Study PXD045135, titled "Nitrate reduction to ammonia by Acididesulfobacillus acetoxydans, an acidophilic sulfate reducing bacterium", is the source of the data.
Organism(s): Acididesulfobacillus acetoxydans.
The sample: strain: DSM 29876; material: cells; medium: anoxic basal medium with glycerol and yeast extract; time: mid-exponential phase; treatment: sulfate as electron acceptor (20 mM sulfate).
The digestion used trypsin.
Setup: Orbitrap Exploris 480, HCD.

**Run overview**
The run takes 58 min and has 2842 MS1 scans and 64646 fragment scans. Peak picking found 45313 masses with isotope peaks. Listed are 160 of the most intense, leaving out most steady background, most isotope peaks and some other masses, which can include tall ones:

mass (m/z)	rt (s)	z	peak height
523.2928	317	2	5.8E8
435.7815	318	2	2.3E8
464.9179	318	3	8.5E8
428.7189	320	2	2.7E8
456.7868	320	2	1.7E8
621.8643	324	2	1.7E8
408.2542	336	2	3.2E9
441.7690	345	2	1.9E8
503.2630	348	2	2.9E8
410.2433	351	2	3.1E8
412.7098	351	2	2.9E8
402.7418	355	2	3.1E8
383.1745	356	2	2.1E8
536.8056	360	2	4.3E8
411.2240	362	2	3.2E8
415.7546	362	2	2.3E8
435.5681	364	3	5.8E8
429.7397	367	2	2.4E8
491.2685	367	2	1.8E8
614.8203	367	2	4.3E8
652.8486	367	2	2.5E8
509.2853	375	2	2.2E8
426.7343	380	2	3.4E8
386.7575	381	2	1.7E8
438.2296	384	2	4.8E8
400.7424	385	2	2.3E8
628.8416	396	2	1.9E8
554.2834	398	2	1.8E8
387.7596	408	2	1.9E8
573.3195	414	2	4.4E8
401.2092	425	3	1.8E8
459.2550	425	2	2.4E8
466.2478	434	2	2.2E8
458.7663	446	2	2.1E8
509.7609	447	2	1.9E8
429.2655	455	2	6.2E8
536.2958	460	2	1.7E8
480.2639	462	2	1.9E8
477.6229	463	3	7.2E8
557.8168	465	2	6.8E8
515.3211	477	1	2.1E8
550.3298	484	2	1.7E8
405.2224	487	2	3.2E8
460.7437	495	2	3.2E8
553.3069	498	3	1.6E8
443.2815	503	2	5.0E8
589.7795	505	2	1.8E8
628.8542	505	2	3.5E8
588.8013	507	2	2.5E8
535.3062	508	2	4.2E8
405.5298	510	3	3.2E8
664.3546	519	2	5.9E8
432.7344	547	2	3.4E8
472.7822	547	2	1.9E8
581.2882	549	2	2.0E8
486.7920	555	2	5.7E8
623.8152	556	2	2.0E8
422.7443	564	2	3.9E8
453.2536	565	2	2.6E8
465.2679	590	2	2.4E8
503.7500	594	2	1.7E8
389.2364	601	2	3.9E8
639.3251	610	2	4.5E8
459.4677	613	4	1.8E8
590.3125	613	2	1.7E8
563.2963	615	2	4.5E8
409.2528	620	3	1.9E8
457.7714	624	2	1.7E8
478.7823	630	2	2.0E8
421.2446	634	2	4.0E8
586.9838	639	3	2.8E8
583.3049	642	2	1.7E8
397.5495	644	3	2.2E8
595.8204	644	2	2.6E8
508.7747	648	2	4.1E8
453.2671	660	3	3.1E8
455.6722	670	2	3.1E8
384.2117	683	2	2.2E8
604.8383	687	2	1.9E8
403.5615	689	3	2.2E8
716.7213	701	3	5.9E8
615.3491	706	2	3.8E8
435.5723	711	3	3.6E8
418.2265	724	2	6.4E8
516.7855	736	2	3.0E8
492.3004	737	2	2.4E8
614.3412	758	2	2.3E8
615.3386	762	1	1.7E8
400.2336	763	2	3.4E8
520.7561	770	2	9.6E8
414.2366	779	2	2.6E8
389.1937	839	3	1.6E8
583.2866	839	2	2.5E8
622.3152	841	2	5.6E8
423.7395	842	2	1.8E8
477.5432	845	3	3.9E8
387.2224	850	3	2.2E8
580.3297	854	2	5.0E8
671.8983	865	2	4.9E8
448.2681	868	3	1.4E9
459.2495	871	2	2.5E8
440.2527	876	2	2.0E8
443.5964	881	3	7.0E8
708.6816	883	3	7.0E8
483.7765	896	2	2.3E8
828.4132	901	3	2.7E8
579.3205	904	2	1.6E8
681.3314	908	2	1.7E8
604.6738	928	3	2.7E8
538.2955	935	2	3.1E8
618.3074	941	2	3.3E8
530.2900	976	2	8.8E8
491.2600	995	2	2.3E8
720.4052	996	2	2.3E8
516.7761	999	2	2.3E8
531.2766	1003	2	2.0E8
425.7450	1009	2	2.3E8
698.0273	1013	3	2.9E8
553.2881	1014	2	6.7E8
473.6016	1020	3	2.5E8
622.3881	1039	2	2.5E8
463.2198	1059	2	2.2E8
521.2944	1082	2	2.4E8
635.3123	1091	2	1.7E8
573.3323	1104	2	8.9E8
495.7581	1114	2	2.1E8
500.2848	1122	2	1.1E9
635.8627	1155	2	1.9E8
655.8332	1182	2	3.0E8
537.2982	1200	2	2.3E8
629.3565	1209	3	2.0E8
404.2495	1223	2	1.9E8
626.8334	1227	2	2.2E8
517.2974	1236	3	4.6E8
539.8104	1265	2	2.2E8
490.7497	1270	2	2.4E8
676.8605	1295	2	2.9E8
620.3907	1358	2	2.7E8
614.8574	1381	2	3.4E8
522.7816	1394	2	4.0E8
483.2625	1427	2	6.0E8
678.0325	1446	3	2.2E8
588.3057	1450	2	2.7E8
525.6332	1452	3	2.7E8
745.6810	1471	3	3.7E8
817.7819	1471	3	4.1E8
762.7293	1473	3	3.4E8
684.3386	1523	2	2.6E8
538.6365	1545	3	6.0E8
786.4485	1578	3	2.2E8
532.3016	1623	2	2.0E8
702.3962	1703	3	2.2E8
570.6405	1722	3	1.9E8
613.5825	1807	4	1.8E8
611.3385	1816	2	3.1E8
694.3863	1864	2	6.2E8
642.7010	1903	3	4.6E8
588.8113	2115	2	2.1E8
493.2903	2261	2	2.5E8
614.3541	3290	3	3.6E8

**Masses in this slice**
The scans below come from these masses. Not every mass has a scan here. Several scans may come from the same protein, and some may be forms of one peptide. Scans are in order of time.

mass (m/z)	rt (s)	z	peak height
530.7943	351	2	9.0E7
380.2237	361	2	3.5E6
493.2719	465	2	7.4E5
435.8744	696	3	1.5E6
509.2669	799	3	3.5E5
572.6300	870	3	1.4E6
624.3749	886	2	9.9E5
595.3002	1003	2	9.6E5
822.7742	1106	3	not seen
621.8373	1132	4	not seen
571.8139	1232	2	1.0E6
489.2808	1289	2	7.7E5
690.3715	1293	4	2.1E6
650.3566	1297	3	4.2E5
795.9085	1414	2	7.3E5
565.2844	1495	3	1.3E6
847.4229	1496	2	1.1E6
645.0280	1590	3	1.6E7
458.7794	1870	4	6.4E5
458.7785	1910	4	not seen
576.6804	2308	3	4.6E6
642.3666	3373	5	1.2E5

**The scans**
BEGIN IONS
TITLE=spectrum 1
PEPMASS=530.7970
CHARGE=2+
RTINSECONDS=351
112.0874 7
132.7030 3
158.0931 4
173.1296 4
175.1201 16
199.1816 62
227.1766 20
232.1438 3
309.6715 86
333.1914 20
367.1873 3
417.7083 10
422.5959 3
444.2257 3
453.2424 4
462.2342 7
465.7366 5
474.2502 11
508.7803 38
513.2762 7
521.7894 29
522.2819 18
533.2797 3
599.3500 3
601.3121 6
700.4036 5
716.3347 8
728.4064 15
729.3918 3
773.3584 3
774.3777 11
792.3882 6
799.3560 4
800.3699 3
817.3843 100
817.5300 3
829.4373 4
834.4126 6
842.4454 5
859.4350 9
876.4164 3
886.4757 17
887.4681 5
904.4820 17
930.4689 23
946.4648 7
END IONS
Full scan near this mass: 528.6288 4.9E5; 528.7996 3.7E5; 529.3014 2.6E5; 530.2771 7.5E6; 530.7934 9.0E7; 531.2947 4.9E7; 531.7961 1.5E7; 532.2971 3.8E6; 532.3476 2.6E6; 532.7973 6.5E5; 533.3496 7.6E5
Fragment matches:
y1 +R	175.1201
y2 +G	232.1438
y3 +T	333.1914
y4 +E	462.2342
y5++ +R	309.6715
y6++ +D	367.1873
y7 +T	834.4126
y7++	417.7083
y8++ +I	474.2502
b2 +II	227.1766
b5 +TDR	599.3500
b6 +E	728.4064
b7 +T	829.4373
b8 +G	886.4757
y1-NH3	158.0931
y4-H2O	444.2257
y5-NH3	601.3121
y6-NH3	716.3347
y7-NH3	817.3843
y8-NH3	930.4689
y8-NH3++	465.7366
a2	199.1816
a6	700.4036
p-H2O++	521.7894
p-NH3++	522.2819
immonium R-NH3	112.0874
Best hit: IITDRETGR, probability 0.99
From: RNA recognition motif. (A.k.a. RRM, RBD, or RNP domain) (DEACI_0018, A0A8S0XA02)

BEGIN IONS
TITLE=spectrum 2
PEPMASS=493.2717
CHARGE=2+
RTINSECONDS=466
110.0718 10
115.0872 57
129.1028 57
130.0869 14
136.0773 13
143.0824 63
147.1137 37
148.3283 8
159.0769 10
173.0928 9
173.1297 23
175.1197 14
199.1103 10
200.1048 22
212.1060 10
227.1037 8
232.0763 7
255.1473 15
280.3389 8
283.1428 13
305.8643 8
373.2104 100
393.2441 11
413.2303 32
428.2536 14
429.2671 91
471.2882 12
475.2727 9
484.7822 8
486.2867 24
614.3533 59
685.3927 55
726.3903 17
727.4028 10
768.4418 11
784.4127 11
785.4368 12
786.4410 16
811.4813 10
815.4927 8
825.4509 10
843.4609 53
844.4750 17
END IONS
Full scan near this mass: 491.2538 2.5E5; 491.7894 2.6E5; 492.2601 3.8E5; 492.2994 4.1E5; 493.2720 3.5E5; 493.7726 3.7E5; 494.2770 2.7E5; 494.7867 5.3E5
Fragment matches:
y1 +K	147.1137
y3 +PE	373.2104
y6 +GAL	614.3533
y7 +A	685.3927
y8 +T	786.4410
y9 +G	843.4609
b2 +AA	143.0824
b3 +G	200.1048
y1-H2O	129.1028
y1-NH3	130.0869
y9-H2O	825.4509
y9-H2O++	413.2303
b4-H2O	283.1428
a2	115.0872
internal GT	159.0769
internal TA	173.0928
internal PE-CO	199.1103
internal PE	227.1037
Best hit: AAGTAGALPEK, probability 0.99
From: Efflux transporter, RND family, MFP subunit (DEACI_0228, A0A8S0WDV8)

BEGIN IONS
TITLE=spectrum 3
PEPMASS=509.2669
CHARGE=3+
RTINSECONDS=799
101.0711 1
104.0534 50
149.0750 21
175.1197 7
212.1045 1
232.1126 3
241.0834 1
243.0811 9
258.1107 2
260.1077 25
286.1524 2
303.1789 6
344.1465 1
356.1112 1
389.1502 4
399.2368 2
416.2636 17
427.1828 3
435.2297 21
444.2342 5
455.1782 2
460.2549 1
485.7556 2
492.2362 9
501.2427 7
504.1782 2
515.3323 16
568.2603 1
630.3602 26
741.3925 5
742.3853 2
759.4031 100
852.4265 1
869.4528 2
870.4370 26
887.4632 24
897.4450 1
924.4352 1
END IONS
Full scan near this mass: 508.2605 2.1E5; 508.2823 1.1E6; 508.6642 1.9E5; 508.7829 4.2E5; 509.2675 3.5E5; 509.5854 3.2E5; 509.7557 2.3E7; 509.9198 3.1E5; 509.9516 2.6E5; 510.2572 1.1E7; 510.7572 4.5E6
Fragment matches:
y1 +R	175.1197
y5	630.3602
y7 +EQ	887.4632
y7++	444.2342
b4	435.2297
y6-NH3	741.3925
y7-H2O	869.4528
y7-NH3	870.4370
immonium Q	101.0711
Best hit: TYAVGFEQPEKTR, probability 0.65
From: asparagine synthase (glutamine-hydrolyzing) (DEACI_0041, A0A8S0W625), if the peptide is right
Looks chimeric with: MQEDVLQR (2+, m/z 509.76): b2 260.1077, y2 303.1789, b3 389.1502, y3 416.2636, b4 504.1782, y4 515.3323, y6 759.4031

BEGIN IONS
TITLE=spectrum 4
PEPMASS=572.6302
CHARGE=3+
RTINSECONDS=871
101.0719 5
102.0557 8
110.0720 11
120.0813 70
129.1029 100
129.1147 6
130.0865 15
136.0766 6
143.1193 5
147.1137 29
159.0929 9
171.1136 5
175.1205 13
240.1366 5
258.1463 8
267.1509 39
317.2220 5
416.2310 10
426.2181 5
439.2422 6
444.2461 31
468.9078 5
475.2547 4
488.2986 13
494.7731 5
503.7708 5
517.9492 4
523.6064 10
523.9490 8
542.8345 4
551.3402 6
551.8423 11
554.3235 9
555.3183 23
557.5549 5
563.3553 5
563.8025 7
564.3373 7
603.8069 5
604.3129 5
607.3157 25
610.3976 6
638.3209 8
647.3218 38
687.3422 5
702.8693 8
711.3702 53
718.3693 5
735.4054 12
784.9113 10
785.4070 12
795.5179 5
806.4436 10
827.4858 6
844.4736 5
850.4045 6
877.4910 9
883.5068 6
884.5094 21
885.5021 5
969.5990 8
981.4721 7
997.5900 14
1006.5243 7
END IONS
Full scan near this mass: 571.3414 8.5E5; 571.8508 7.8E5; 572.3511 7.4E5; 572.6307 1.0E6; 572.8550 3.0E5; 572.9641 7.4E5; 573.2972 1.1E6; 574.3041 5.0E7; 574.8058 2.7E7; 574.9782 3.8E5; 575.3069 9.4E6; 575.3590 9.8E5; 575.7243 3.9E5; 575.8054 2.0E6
Fragment matches:
y1 +K	147.1137
y4 +PAE	444.2461
y5 +Y	607.3157
y6 +K	735.4054
y7 +A	806.4436
y8 +A	877.4910
y8++	439.2422
y9 +E	1006.5243
y9++	503.7708
y11++ +AE	603.8069
y12++ +S	647.3218
y13++ +K	711.3702
y14++ +F	784.9113
y14+++	523.6064
b9	981.4721
y1-H2O	129.1029
y1-NH3	130.0865
y2-H2O	258.1463
y12-H2O++	638.3209
a2	267.1509
immonium E	102.0557
immonium F	120.0813
immonium Y	136.0766
y11++ 13C	604.3129
y14++ 13C	785.4070
Best hit: FFKSAEEAAKYPAEK, probability 0.99
From: Uncharacterized ArCR, COG2043 (DEACI_1328, A0A8S0Y2D8)

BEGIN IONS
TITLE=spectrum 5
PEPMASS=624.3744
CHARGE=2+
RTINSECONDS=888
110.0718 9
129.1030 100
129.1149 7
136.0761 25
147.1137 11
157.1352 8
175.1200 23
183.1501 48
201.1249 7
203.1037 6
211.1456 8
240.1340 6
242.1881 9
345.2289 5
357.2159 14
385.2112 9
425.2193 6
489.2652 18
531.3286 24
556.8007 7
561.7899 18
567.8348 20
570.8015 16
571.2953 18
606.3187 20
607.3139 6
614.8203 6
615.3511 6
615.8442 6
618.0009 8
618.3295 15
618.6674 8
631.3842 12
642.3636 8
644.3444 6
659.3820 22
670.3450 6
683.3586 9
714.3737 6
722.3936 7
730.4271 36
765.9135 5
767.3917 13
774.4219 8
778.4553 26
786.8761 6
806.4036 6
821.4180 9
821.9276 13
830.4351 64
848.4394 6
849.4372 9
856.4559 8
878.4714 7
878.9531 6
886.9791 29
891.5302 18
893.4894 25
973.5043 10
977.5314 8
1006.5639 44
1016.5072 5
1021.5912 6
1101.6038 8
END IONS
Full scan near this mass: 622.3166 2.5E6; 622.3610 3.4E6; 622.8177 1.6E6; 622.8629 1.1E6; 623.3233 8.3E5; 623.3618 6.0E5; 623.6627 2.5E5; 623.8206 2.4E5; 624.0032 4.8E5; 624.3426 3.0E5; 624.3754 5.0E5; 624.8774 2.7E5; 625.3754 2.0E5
Fragment matches:
y1 +K	147.1137
y6	631.3842
y7 +F	778.4553
y8 +I	891.5302
y9 +D	1006.5639
y10++ +K	567.8348
b2 +LK	242.1881
b3 +D	357.2159
y1-H2O	129.1030
Best hit: LKDIFGAKVEK, probability 0.99
From: Phage shock protein A (IM30), suppresses sigma54-dependent transcription (DEACI_1520, A0A8S0XXA0)

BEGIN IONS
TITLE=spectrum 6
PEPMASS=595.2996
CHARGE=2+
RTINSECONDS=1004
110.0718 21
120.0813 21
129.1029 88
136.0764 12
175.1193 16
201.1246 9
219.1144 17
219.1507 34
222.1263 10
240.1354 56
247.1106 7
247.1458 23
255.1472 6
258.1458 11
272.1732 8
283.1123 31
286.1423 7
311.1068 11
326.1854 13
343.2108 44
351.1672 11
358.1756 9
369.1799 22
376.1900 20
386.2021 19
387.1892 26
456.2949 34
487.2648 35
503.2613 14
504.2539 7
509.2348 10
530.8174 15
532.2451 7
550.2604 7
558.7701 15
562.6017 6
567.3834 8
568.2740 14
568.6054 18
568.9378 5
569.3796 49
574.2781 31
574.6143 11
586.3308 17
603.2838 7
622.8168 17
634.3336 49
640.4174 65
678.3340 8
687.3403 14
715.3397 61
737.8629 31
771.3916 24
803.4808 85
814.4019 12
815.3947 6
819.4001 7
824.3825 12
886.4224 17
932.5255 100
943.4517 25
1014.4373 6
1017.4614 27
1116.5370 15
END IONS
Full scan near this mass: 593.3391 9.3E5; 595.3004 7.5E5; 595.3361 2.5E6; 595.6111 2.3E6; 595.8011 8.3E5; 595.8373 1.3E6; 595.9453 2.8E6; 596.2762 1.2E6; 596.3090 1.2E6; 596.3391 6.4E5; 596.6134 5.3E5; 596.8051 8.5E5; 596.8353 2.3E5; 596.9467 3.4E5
Fragment matches:
y1 +R	175.1193
y5	503.2613
y7 +PD	715.3397
y7++	358.1756
y8 +V	814.4019
y9 +E	943.4517
b2 +FV	247.1458
b3 +E	376.1900
b6 +VPD	687.3403
a2	219.1507
immonium F	120.0813
Best hit: FVEVPDGEAAR, probability 0.99
From: RNA recognition motif. (A.k.a. RRM, RBD, or RNP domain) (DEACI_0018, A0A8S0XA02)

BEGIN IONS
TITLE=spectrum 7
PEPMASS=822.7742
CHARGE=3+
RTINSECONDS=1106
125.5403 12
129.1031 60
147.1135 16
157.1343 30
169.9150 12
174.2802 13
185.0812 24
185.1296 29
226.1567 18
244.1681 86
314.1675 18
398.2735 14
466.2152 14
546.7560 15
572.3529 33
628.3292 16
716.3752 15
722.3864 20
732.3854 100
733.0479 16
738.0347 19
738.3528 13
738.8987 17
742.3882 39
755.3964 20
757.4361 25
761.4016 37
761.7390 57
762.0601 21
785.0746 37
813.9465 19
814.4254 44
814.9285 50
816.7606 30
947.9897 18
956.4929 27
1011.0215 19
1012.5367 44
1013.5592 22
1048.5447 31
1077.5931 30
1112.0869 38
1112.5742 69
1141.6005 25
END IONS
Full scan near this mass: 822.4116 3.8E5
Fragment matches:
y1 +K	147.1135
y2 +P	244.1681
y5 +EAK	572.3529
y14++	757.4361
y15++ +D	814.9285
y19++	1012.5367
y21++ +EE	1141.6005
y21+++	761.4016
b2 +LA	185.1296
b3 +E	314.1675
b18++	947.9897
b21++ +EAK	1112.0869
y1-H2O	129.1031
y2-H2O	226.1567
a2	157.1343
p-H2O+++	816.7606
y21+++ 13C	761.7390
Best hit: LAEELN(-17.03)GKDFGGRPLTVNEAKPK, probability 0.35
From: RNA recognition motif. (A.k.a. RRM, RBD, or RNP domain) (DEACI_0018, A0A8S0XA02), if the peptide is right

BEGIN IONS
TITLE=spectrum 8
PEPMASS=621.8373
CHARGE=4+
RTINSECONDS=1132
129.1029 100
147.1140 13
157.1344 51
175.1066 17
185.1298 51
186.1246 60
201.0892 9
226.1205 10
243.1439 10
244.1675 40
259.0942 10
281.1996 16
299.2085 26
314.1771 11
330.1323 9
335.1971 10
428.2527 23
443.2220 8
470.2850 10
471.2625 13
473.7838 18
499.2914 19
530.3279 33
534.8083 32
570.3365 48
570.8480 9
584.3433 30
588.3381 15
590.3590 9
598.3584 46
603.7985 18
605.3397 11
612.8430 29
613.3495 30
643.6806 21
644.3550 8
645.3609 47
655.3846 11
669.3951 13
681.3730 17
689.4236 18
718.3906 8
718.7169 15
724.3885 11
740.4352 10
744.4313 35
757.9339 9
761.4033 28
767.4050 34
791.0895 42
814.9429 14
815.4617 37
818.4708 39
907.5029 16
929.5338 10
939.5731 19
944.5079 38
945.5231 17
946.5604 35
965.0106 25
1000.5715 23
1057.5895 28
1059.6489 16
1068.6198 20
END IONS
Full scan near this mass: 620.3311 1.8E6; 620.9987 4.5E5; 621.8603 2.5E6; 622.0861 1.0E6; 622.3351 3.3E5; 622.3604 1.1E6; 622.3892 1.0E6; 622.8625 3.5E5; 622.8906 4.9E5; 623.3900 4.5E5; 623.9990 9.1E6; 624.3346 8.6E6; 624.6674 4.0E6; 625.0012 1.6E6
Fragment matches:
y1 +K	147.1140
y2 +P	244.1675
y12++	655.3846
y15++ +DFG	814.9429
y17++ +GK	907.5029
y17+++	605.3397
y18++ +N(+0.98)	965.0106
y18+++	643.6806
y19+++ +L	681.3730
y20+++ +E	724.3885
y21+++ +E	767.4050
y22+++ +A	791.0895
b2 +LA	185.1298
b3 +E	314.1771
b4 +E	443.2220
y1-H2O	129.1029
a2	157.1344
internal AEE	330.1323
internal LTVN	428.2527
Best hit: LAEELN(+0.98)GKDFGGRPLTVNEAKPK, probability 0.90
From: RNA recognition motif. (A.k.a. RRM, RBD, or RNP domain) (DEACI_0018, A0A8S0XA02)

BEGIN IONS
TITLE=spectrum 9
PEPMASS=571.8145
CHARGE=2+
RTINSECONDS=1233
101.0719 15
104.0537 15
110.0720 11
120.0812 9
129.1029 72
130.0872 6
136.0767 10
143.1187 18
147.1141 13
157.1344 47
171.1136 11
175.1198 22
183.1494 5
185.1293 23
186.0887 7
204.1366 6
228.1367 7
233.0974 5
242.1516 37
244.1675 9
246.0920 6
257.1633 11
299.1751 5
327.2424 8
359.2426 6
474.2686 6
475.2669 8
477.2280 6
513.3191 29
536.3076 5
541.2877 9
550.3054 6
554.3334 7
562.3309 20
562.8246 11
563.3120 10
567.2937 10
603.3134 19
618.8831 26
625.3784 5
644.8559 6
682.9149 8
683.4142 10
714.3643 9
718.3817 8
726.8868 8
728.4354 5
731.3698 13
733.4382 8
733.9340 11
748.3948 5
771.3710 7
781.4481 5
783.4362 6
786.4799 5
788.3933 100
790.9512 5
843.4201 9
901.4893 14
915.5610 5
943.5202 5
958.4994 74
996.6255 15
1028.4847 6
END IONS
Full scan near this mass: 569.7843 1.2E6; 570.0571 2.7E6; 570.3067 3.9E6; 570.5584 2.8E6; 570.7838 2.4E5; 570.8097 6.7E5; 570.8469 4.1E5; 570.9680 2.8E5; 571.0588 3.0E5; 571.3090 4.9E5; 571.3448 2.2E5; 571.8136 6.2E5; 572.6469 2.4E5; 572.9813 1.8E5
Fragment matches:
y1 +R	175.1198
y3 +LA	359.2426
y4 +D	474.2686
y5 +E	603.3134
y6 +Q	731.3698
y7 +G	788.3933
y9 +GL	958.4994
b2 +AL	185.1293
b3 +G	242.1516
y7-NH3	771.3710
a2	157.1344
internal LG-CO	143.1187
internal LG	171.1136
internal GQ	186.0887
internal GLG	228.1367
internal LGQ	299.1751
immonium Q	101.0719
Best hit: ALGLGQEDLAR, probability 0.99
From: Phage shock protein A (IM30), suppresses sigma54-dependent transcription (DEACI_1520, A0A8S0XXA0)

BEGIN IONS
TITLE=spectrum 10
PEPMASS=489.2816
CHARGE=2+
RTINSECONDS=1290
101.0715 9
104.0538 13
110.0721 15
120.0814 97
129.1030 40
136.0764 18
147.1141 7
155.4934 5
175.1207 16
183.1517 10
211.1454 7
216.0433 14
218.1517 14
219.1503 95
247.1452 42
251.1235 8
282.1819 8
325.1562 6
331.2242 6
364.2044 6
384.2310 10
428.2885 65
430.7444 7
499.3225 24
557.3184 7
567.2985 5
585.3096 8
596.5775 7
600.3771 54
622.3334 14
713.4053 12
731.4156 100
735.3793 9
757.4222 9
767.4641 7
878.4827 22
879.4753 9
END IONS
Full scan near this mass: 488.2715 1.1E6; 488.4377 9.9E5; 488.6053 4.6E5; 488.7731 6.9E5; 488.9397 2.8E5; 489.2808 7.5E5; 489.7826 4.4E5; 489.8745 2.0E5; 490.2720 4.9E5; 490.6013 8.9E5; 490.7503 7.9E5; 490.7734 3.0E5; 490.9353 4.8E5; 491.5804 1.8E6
Fragment matches:
y1 +K	147.1141
y2 +A	218.1517
y4 +PL	428.2885
y5 +A	499.3225
y6 +T	600.3771
y7 +M	731.4156
y8 +F	878.4827
b2 +VF	247.1452
y1-H2O	129.1030
y7-H2O	713.4053
y8-H2O++	430.7444
a2	219.1503
internal PL-CO	183.1517
internal PL	211.1454
internal APL	282.1819
immonium M	104.0538
immonium F	120.0814
Best hit: VFMTAPLAK, probability 0.99
From: Uncharacterized ArCR, COG2043 (DEACI_1328, A0A8S0Y2D8)

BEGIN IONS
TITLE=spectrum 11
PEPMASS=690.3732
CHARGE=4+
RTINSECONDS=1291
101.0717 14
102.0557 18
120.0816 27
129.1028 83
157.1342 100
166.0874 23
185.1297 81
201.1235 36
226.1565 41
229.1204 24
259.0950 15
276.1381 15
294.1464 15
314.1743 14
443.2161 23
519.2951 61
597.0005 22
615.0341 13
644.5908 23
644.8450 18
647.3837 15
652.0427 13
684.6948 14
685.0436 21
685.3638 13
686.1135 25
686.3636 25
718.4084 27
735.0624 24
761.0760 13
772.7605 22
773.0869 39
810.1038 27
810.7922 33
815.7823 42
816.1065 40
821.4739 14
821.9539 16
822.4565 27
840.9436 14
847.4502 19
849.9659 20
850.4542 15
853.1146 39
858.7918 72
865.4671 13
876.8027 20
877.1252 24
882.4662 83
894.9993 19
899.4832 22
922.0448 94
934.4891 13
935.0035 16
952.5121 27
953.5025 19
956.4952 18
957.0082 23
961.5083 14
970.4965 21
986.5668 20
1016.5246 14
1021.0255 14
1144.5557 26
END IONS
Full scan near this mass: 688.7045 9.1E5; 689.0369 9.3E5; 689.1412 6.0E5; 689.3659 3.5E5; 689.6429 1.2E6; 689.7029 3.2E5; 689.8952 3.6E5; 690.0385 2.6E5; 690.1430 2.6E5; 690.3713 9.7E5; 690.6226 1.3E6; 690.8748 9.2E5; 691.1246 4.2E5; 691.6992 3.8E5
Compared with scan 8, the neutral mass is about 274.14 Da heavier. Shared peaks include scan 8's b2, b3 and b4. Shifted by that mass, divided by the ion's charge: scan 8's y18+++ to 735.0624 (y20+++ here), y19+++ to 772.7605 (y21+++ here), y20+++ to 815.7823 (y22+++ here), y21+++ to 858.7918 (y23+++ here), y22+++ to 882.4662 (y24+++ here).
Fragment matches:
y1 +F	166.0874
y2 +Q	294.1464
y4 +PK	519.2951
y5 +K	647.3837
y8 +NEA	961.5083
y15++	821.4739
y16++ +F	894.9993
y16+++	597.0005
y17++ +D	952.5121
y20+++ +NGK	735.0624
y21+++ +L	772.7605
y22+++ +E	815.7823
y23+++ +E	858.7918
y24+++ +A	882.4662
b2 +LA	185.1297
b3 +E	314.1743
b4 +E	443.2161
b9	970.4965
b17++	899.4832
b18++ +N	956.4952
b19++ +E	1021.0255
b23+++	822.4565
y2-H2O	276.1381
b16-H2O++	840.9436
a2	157.1342
p-NH3++++	686.1135
internal TV	201.1235
internal KP	226.1565
internal EE	259.0950
immonium Q	101.0717
immonium E	102.0557
immonium F	120.0816
p-NH3++++ 13C	686.3636
Best hit: LAEELNGKDFGGRPLTVNEAKPKQF, probability 0.99
From: RNA recognition motif. (A.k.a. RRM, RBD, or RNP domain) (DEACI_0018, A0A8S0XA02)

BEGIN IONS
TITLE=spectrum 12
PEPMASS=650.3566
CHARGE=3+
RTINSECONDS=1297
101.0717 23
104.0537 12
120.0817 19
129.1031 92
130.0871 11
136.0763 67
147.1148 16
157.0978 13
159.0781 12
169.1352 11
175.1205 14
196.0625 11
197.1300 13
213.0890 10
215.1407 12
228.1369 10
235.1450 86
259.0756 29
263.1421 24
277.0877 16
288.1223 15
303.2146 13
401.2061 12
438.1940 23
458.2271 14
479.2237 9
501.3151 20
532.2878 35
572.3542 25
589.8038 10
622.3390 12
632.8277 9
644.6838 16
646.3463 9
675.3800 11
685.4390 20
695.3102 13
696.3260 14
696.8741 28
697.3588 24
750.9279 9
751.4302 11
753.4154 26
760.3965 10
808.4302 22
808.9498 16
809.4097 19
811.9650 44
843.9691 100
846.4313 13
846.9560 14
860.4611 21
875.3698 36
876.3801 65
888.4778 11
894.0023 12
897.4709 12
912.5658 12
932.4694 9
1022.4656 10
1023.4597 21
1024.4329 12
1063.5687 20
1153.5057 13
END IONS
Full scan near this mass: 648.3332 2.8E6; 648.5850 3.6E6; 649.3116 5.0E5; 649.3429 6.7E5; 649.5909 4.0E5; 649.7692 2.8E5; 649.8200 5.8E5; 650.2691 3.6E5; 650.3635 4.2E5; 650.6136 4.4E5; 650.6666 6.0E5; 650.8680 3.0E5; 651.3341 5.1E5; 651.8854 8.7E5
Fragment matches:
y1 +R	175.1205
y4 +TKP	501.3151
y5 +A	572.3542
y6 +L	685.4390
y8 +QV	912.5658
y13++	750.9279
y15++ +AD	843.9691
b2 +YV	263.1421
b11++	632.8277
y15-CH4SO++	811.9650
a2	235.1450
p-NH3+++	644.6838
immonium Q	101.0717
immonium M	104.0537
immonium Y	136.0763
y13++ 13C	751.4302
Best hit: YVADM(+15.99)ELAKQVLATKPR, probability 0.99
From: Uncharacterized ArCR, COG2043 (DEACI_1328, A0A8S0Y2D8)

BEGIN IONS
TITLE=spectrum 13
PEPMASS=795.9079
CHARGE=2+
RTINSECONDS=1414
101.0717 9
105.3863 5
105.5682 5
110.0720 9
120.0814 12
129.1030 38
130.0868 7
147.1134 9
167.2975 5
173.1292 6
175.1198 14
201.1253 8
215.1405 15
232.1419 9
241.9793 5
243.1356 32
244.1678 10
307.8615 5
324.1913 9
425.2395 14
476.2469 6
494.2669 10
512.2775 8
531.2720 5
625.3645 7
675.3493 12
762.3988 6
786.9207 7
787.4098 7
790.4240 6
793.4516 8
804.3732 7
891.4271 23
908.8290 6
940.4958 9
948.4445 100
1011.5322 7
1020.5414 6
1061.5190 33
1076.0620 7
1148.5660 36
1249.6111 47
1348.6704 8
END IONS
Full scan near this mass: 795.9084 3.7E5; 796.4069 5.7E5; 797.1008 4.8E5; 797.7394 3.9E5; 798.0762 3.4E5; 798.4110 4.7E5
Fragment matches:
y1 +R	175.1198
y2 +G	232.1419
y6	675.3493
y7 +E	804.3732
y8 +S	891.4271
y9 +G	948.4445
y10 +L	1061.5190
y10++	531.2720
y11 +S	1148.5660
y12 +T	1249.6111
y13 +V	1348.6704
b2 +EL	243.1356
b8	787.4098
b3-H2O	324.1913
b4-H2O	425.2395
b5-H2O	512.2775
b6-H2O	625.3645
a2	215.1405
internal VT-CO	173.1292
internal VT	201.1253
Best hit: ELVTSLGSESENIGR, probability 0.99
From: Phage shock protein A (IM30), suppresses sigma54-dependent transcription (DEACI_1520, A0A8S0XXA0)

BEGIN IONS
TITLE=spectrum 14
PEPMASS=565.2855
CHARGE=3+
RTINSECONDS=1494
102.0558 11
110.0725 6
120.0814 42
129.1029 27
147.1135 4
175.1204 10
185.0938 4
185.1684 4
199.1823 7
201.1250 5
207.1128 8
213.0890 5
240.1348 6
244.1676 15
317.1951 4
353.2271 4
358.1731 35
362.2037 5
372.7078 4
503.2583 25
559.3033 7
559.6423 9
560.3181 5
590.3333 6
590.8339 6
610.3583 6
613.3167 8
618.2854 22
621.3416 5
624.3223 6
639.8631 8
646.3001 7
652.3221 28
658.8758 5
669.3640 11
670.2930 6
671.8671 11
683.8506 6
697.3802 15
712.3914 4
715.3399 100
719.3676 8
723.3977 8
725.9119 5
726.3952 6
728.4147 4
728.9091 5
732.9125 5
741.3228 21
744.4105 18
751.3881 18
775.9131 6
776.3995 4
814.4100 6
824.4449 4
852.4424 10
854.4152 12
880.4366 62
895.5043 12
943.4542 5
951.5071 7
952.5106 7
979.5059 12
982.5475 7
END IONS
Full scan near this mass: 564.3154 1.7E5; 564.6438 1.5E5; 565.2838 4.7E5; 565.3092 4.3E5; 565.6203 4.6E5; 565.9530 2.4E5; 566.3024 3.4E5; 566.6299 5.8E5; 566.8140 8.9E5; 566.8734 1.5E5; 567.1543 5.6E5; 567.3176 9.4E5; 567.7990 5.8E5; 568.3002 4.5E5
Against scan 6, this peptide measures about 504.25 Da heavier. Recurring here: scan 6's y1, y5, y7, y7++, y8 and y9. Moved by the same mass: that scan's b2 to 751.3881 (b7 here), b3 to 880.4366 (b8 here).
Fragment matches:
y1 +R	175.1204
y3 +AA	317.1951
y5 +GE	503.2583
y6 +D	618.2854
y7 +P	715.3399
y7++	358.1731
y8 +V	814.4100
y9 +E	943.4542
b6	652.3221
b7 +V	751.3881
b8 +E	880.4366
b9 +V	979.5059
a7	723.3977
a8	852.4424
a9	951.5071
internal PD-CO	185.0938
internal PD	213.0890
immonium E	102.0558
immonium F	120.0814
a9 13C	952.5106
Best hit: SRGFGFVEVPDGEAAR, probability 0.99
From: RNA recognition motif. (A.k.a. RRM, RBD, or RNP domain) (DEACI_0018, A0A8S0XA02)

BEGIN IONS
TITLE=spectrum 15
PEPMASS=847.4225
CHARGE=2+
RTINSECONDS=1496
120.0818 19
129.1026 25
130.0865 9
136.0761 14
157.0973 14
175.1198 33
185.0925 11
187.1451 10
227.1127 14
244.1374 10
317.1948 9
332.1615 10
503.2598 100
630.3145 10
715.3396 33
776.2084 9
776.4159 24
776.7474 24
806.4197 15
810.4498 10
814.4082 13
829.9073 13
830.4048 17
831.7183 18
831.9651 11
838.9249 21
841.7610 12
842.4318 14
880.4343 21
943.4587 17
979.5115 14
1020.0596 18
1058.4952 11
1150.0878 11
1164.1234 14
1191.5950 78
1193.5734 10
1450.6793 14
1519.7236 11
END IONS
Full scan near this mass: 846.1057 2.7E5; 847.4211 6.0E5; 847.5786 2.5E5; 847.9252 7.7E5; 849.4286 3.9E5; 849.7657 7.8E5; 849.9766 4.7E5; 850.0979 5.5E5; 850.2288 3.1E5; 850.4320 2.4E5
The same neutral mass as scan 14, in a different charge state and at about the same time. Shared peaks include that scan's b8, b9, y1, y3, y5, y7, y8 and y9.
Fragment matches:
y1 +R	175.1198
y3 +AA	317.1948
y5 +GE	503.2598
y7 +PD	715.3396
y8 +V	814.4082
y9 +E	943.4587
b8	880.4343
b9 +V	979.5115
b11 +PD	1191.5950
b15	1519.7236
b2-NH3	227.1127
immonium F	120.0818
Best hit: SRGFGFVEVPDGEAAR, probability 0.90
From: RNA recognition motif. (A.k.a. RRM, RBD, or RNP domain) (DEACI_0018, A0A8S0XA02)

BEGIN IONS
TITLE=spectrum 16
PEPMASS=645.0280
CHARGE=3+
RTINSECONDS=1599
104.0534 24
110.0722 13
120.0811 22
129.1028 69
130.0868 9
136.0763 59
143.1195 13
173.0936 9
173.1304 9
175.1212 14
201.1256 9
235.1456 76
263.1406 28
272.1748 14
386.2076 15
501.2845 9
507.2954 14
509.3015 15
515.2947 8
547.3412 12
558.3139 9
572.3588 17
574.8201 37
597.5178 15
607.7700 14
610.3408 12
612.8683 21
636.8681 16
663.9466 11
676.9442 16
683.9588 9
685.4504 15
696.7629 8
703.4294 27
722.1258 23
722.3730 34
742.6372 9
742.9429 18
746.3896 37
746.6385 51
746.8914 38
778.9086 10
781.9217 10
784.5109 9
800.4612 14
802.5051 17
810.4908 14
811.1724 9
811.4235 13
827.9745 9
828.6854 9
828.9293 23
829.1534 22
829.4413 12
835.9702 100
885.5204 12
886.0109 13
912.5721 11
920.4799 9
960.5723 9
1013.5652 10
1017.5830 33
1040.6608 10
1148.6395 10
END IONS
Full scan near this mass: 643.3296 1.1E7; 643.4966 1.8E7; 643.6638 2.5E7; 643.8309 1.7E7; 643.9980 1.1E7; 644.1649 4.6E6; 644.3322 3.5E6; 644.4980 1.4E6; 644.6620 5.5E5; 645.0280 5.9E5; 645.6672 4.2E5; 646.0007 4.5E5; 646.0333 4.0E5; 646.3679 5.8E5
Against scan 12, this peptide measures about 15.99 Da lighter. Shared peaks include scan 12's b2, y1, y5, y6 and y8. Moved by the same mass, divided by the ion's charge: that scan's y13++ to 742.9429, y15++ to 835.9702.
Fragment matches:
y1 +R	175.1212
y2 +P	272.1748
y5 +ATK	572.3588
y6 +L	685.4504
y7 +V	784.5109
y8 +Q	912.5721
y9 +K	1040.6608
y13++	742.9429
y14++ +D	800.4612
y15++ +A	835.9702
y16++ +V	885.5204
b2 +YV	263.1406
a2	235.1456
immonium M	104.0534
immonium Y	136.0763
Best hit: YVADMELAKQVLATKPR, probability 0.99
From: Uncharacterized ArCR, COG2043 (DEACI_1328, A0A8S0Y2D8)

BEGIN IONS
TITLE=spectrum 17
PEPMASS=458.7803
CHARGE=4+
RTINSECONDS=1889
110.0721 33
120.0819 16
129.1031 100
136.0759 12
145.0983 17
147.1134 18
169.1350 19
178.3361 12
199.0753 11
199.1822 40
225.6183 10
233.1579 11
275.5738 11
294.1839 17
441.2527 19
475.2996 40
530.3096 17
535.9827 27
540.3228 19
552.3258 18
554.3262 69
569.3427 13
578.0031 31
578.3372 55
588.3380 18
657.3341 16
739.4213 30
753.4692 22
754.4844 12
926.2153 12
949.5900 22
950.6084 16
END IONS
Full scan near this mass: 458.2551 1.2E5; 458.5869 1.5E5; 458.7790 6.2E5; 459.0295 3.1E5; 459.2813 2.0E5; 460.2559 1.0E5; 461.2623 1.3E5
Fragment matches:
y1 +K	147.1134
y2 +F	294.1839
y3 +F	441.2527
y4 +K	569.3427
y6 +AI	753.4692
y8 +PV	949.5900
y8++	475.2996
y12++	739.4213
y13+++ +K	535.9827
b9++	540.3228
y1-H2O	129.1031
y4-NH3	552.3258
b3-H2O++	169.1350
a2	199.1822
immonium H	110.0721
immonium F	120.0819
immonium Y	136.0759
Best hit: LLKLDYHPVAIKFFK, probability 0.99
From: Uncharacterized ArCR, COG2043 (DEACI_1328, A0A8S0Y2D8)

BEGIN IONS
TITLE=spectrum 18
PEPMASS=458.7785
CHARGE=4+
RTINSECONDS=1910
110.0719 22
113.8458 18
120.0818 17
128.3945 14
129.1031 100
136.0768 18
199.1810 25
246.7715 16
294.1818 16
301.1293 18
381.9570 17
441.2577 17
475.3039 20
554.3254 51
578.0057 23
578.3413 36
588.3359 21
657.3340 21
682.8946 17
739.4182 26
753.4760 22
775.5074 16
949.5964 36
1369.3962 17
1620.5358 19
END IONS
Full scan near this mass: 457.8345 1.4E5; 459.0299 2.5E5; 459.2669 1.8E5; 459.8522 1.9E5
The same precursor as scan 17 and at about the same time. The peaks in common include scan 17's y2, y3, y6, y8, y8++ and y12++.
Fragment matches:
y2 +FK	294.1818
y3 +F	441.2577
y6 +AIK	753.4760
y8 +PV	949.5964
y8++	475.3039
y12++	739.4182
y1-H2O	129.1031
a2	199.1810
immonium H	110.0719
immonium F	120.0818
immonium Y	136.0768
Best hit: LLKLDYHPVAIKFFK, probability 0.90
From: Uncharacterized ArCR, COG2043 (DEACI_1328, A0A8S0Y2D8)

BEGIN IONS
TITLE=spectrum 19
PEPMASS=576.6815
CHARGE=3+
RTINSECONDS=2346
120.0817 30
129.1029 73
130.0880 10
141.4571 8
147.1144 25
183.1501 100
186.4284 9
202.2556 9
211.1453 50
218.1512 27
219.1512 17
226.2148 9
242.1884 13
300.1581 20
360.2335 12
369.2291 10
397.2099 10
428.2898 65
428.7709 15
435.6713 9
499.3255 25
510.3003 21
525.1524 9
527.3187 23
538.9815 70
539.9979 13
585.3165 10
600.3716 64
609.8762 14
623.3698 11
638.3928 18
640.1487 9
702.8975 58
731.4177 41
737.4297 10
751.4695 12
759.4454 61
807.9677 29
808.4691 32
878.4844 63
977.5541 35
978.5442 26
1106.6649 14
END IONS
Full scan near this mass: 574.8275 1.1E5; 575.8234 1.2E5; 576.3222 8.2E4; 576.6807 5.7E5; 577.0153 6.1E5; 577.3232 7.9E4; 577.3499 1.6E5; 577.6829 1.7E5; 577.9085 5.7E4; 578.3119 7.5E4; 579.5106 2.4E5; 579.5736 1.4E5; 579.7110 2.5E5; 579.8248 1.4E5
Compared with scan 10, the neutral mass is about 750.47 Da heavier. Recurring here: scan 10's y1, y2, y4, y5, y6, y7 and y8.
Fragment matches:
y1 +K	147.1144
y2 +A	218.1512
y4 +PL	428.2898
y5 +A	499.3255
y6 +T	600.3716
y7 +M	731.4177
y8 +F	878.4844
y9 +V	977.5541
y11++ +LK	609.8762
y13++ +GE	702.8975
y14++ +L	759.4454
y15++ +P	807.9677
y15+++	538.9815
b2 +LP	211.1453
b5 +LGE	510.3003
b6 +L	623.3698
b7 +K	751.4695
y1-H2O	129.1029
y1-NH3	130.0880
a2	183.1501
internal LK	242.1884
internal LGE	300.1581
internal PLGE	397.2099
internal PLGELK	638.3928
immonium F	120.0817
y15++ 13C	808.4691
Best hit: LPLGELKVFMTAPLAK, probability 0.99
From: Uncharacterized ArCR, COG2043 (DEACI_1328, A0A8S0Y2D8)

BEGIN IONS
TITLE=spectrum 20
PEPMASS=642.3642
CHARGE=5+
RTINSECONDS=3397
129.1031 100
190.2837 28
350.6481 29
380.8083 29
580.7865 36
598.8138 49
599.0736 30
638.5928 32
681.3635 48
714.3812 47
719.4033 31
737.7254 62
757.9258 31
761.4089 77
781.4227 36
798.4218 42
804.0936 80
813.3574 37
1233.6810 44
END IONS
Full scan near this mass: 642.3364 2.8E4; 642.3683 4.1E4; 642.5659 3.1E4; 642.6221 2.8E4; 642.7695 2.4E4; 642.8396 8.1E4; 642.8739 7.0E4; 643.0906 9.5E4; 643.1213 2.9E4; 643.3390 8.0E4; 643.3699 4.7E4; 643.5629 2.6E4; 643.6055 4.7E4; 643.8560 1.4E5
Fragment matches: none
Best hit: no peptide assigned

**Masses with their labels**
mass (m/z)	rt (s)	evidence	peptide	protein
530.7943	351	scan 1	IITDRETGR	RNA recognition motif. (A.k.a. RRM, RBD, or RNP domain) (A0A8S0XA02)
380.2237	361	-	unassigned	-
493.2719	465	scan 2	AAGTAGALPEK	Efflux transporter, RND family, MFP subunit (A0A8S0WDV8)
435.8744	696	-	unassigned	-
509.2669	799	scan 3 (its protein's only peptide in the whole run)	TYAVGFEQPEKTR (uncertain)	asparagine synthase (glutamine-hydrolyzing) (A0A8S0W625), if the peptide is right (rests on one peptide)
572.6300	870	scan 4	FFKSAEEAAKYPAEK	Uncharacterized ArCR, COG2043 (A0A8S0Y2D8)
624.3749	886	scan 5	LKDIFGAKVEK	Phage shock protein A (IM30), suppresses sigma54-dependent transcription (A0A8S0XXA0)
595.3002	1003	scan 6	FVEVPDGEAAR	RNA recognition motif. (A.k.a. RRM, RBD, or RNP domain) (A0A8S0XA02)
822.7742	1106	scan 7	LAEELN(-17.03)GKDFGGRPLTVNEAKPK (only a guess)	RNA recognition motif. (A.k.a. RRM, RBD, or RNP domain) (A0A8S0XA02), if the peptide is right
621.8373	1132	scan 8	LAEELN(+0.98)GKDFGGRPLTVNEAKPK	RNA recognition motif. (A.k.a. RRM, RBD, or RNP domain) (A0A8S0XA02)
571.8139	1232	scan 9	ALGLGQEDLAR	Phage shock protein A (IM30), suppresses sigma54-dependent transcription (A0A8S0XXA0)
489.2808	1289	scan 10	VFMTAPLAK	Uncharacterized ArCR, COG2043 (A0A8S0Y2D8)
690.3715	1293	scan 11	LAEELNGKDFGGRPLTVNEAKPKQF	RNA recognition motif. (A.k.a. RRM, RBD, or RNP domain) (A0A8S0XA02)
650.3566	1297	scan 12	YVADM(+15.99)ELAKQVLATKPR	Uncharacterized ArCR, COG2043 (A0A8S0Y2D8)
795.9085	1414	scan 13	ELVTSLGSESENIGR	Phage shock protein A (IM30), suppresses sigma54-dependent transcription (A0A8S0XXA0)
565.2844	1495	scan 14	SRGFGFVEVPDGEAAR	RNA recognition motif. (A.k.a. RRM, RBD, or RNP domain) (A0A8S0XA02)
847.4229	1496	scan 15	SRGFGFVEVPDGEAAR	RNA recognition motif. (A.k.a. RRM, RBD, or RNP domain) (A0A8S0XA02)
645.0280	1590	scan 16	YVADMELAKQVLATKPR	Uncharacterized ArCR, COG2043 (A0A8S0Y2D8)
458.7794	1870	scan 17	LLKLDYHPVAIKFFK	Uncharacterized ArCR, COG2043 (A0A8S0Y2D8)
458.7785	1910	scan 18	LLKLDYHPVAIKFFK	Uncharacterized ArCR, COG2043 (A0A8S0Y2D8)
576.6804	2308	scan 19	LPLGELKVFMTAPLAK	Uncharacterized ArCR, COG2043 (A0A8S0Y2D8)
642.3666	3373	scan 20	unassigned	-

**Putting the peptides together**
- Scans 1, 6, 8, 11, 14 and 15: 5 peptides of RNA recognition motif. (A.k.a. RRM, RBD, or RNP domain) (DEACI_0018, A0A8S0XA02). These scans cover residues 89-138 of its 138 residues. Scan 7 may belong here too.
- Scans 4, 10, 12, 16, 17, 18 and 19: 5 peptides of Uncharacterized ArCR, COG2043 (DEACI_1328, A0A8S0Y2D8). These scans cover residues 20-46 and 100-132 of its 261 residues.
- Scans 5, 9 and 13: 3 peptides of Phage shock protein A (IM30), suppresses sigma54-dependent transcription (DEACI_1520, A0A8S0XXA0). These scans cover residues 7-17, 78-88 and 154-168 of its 235 residues.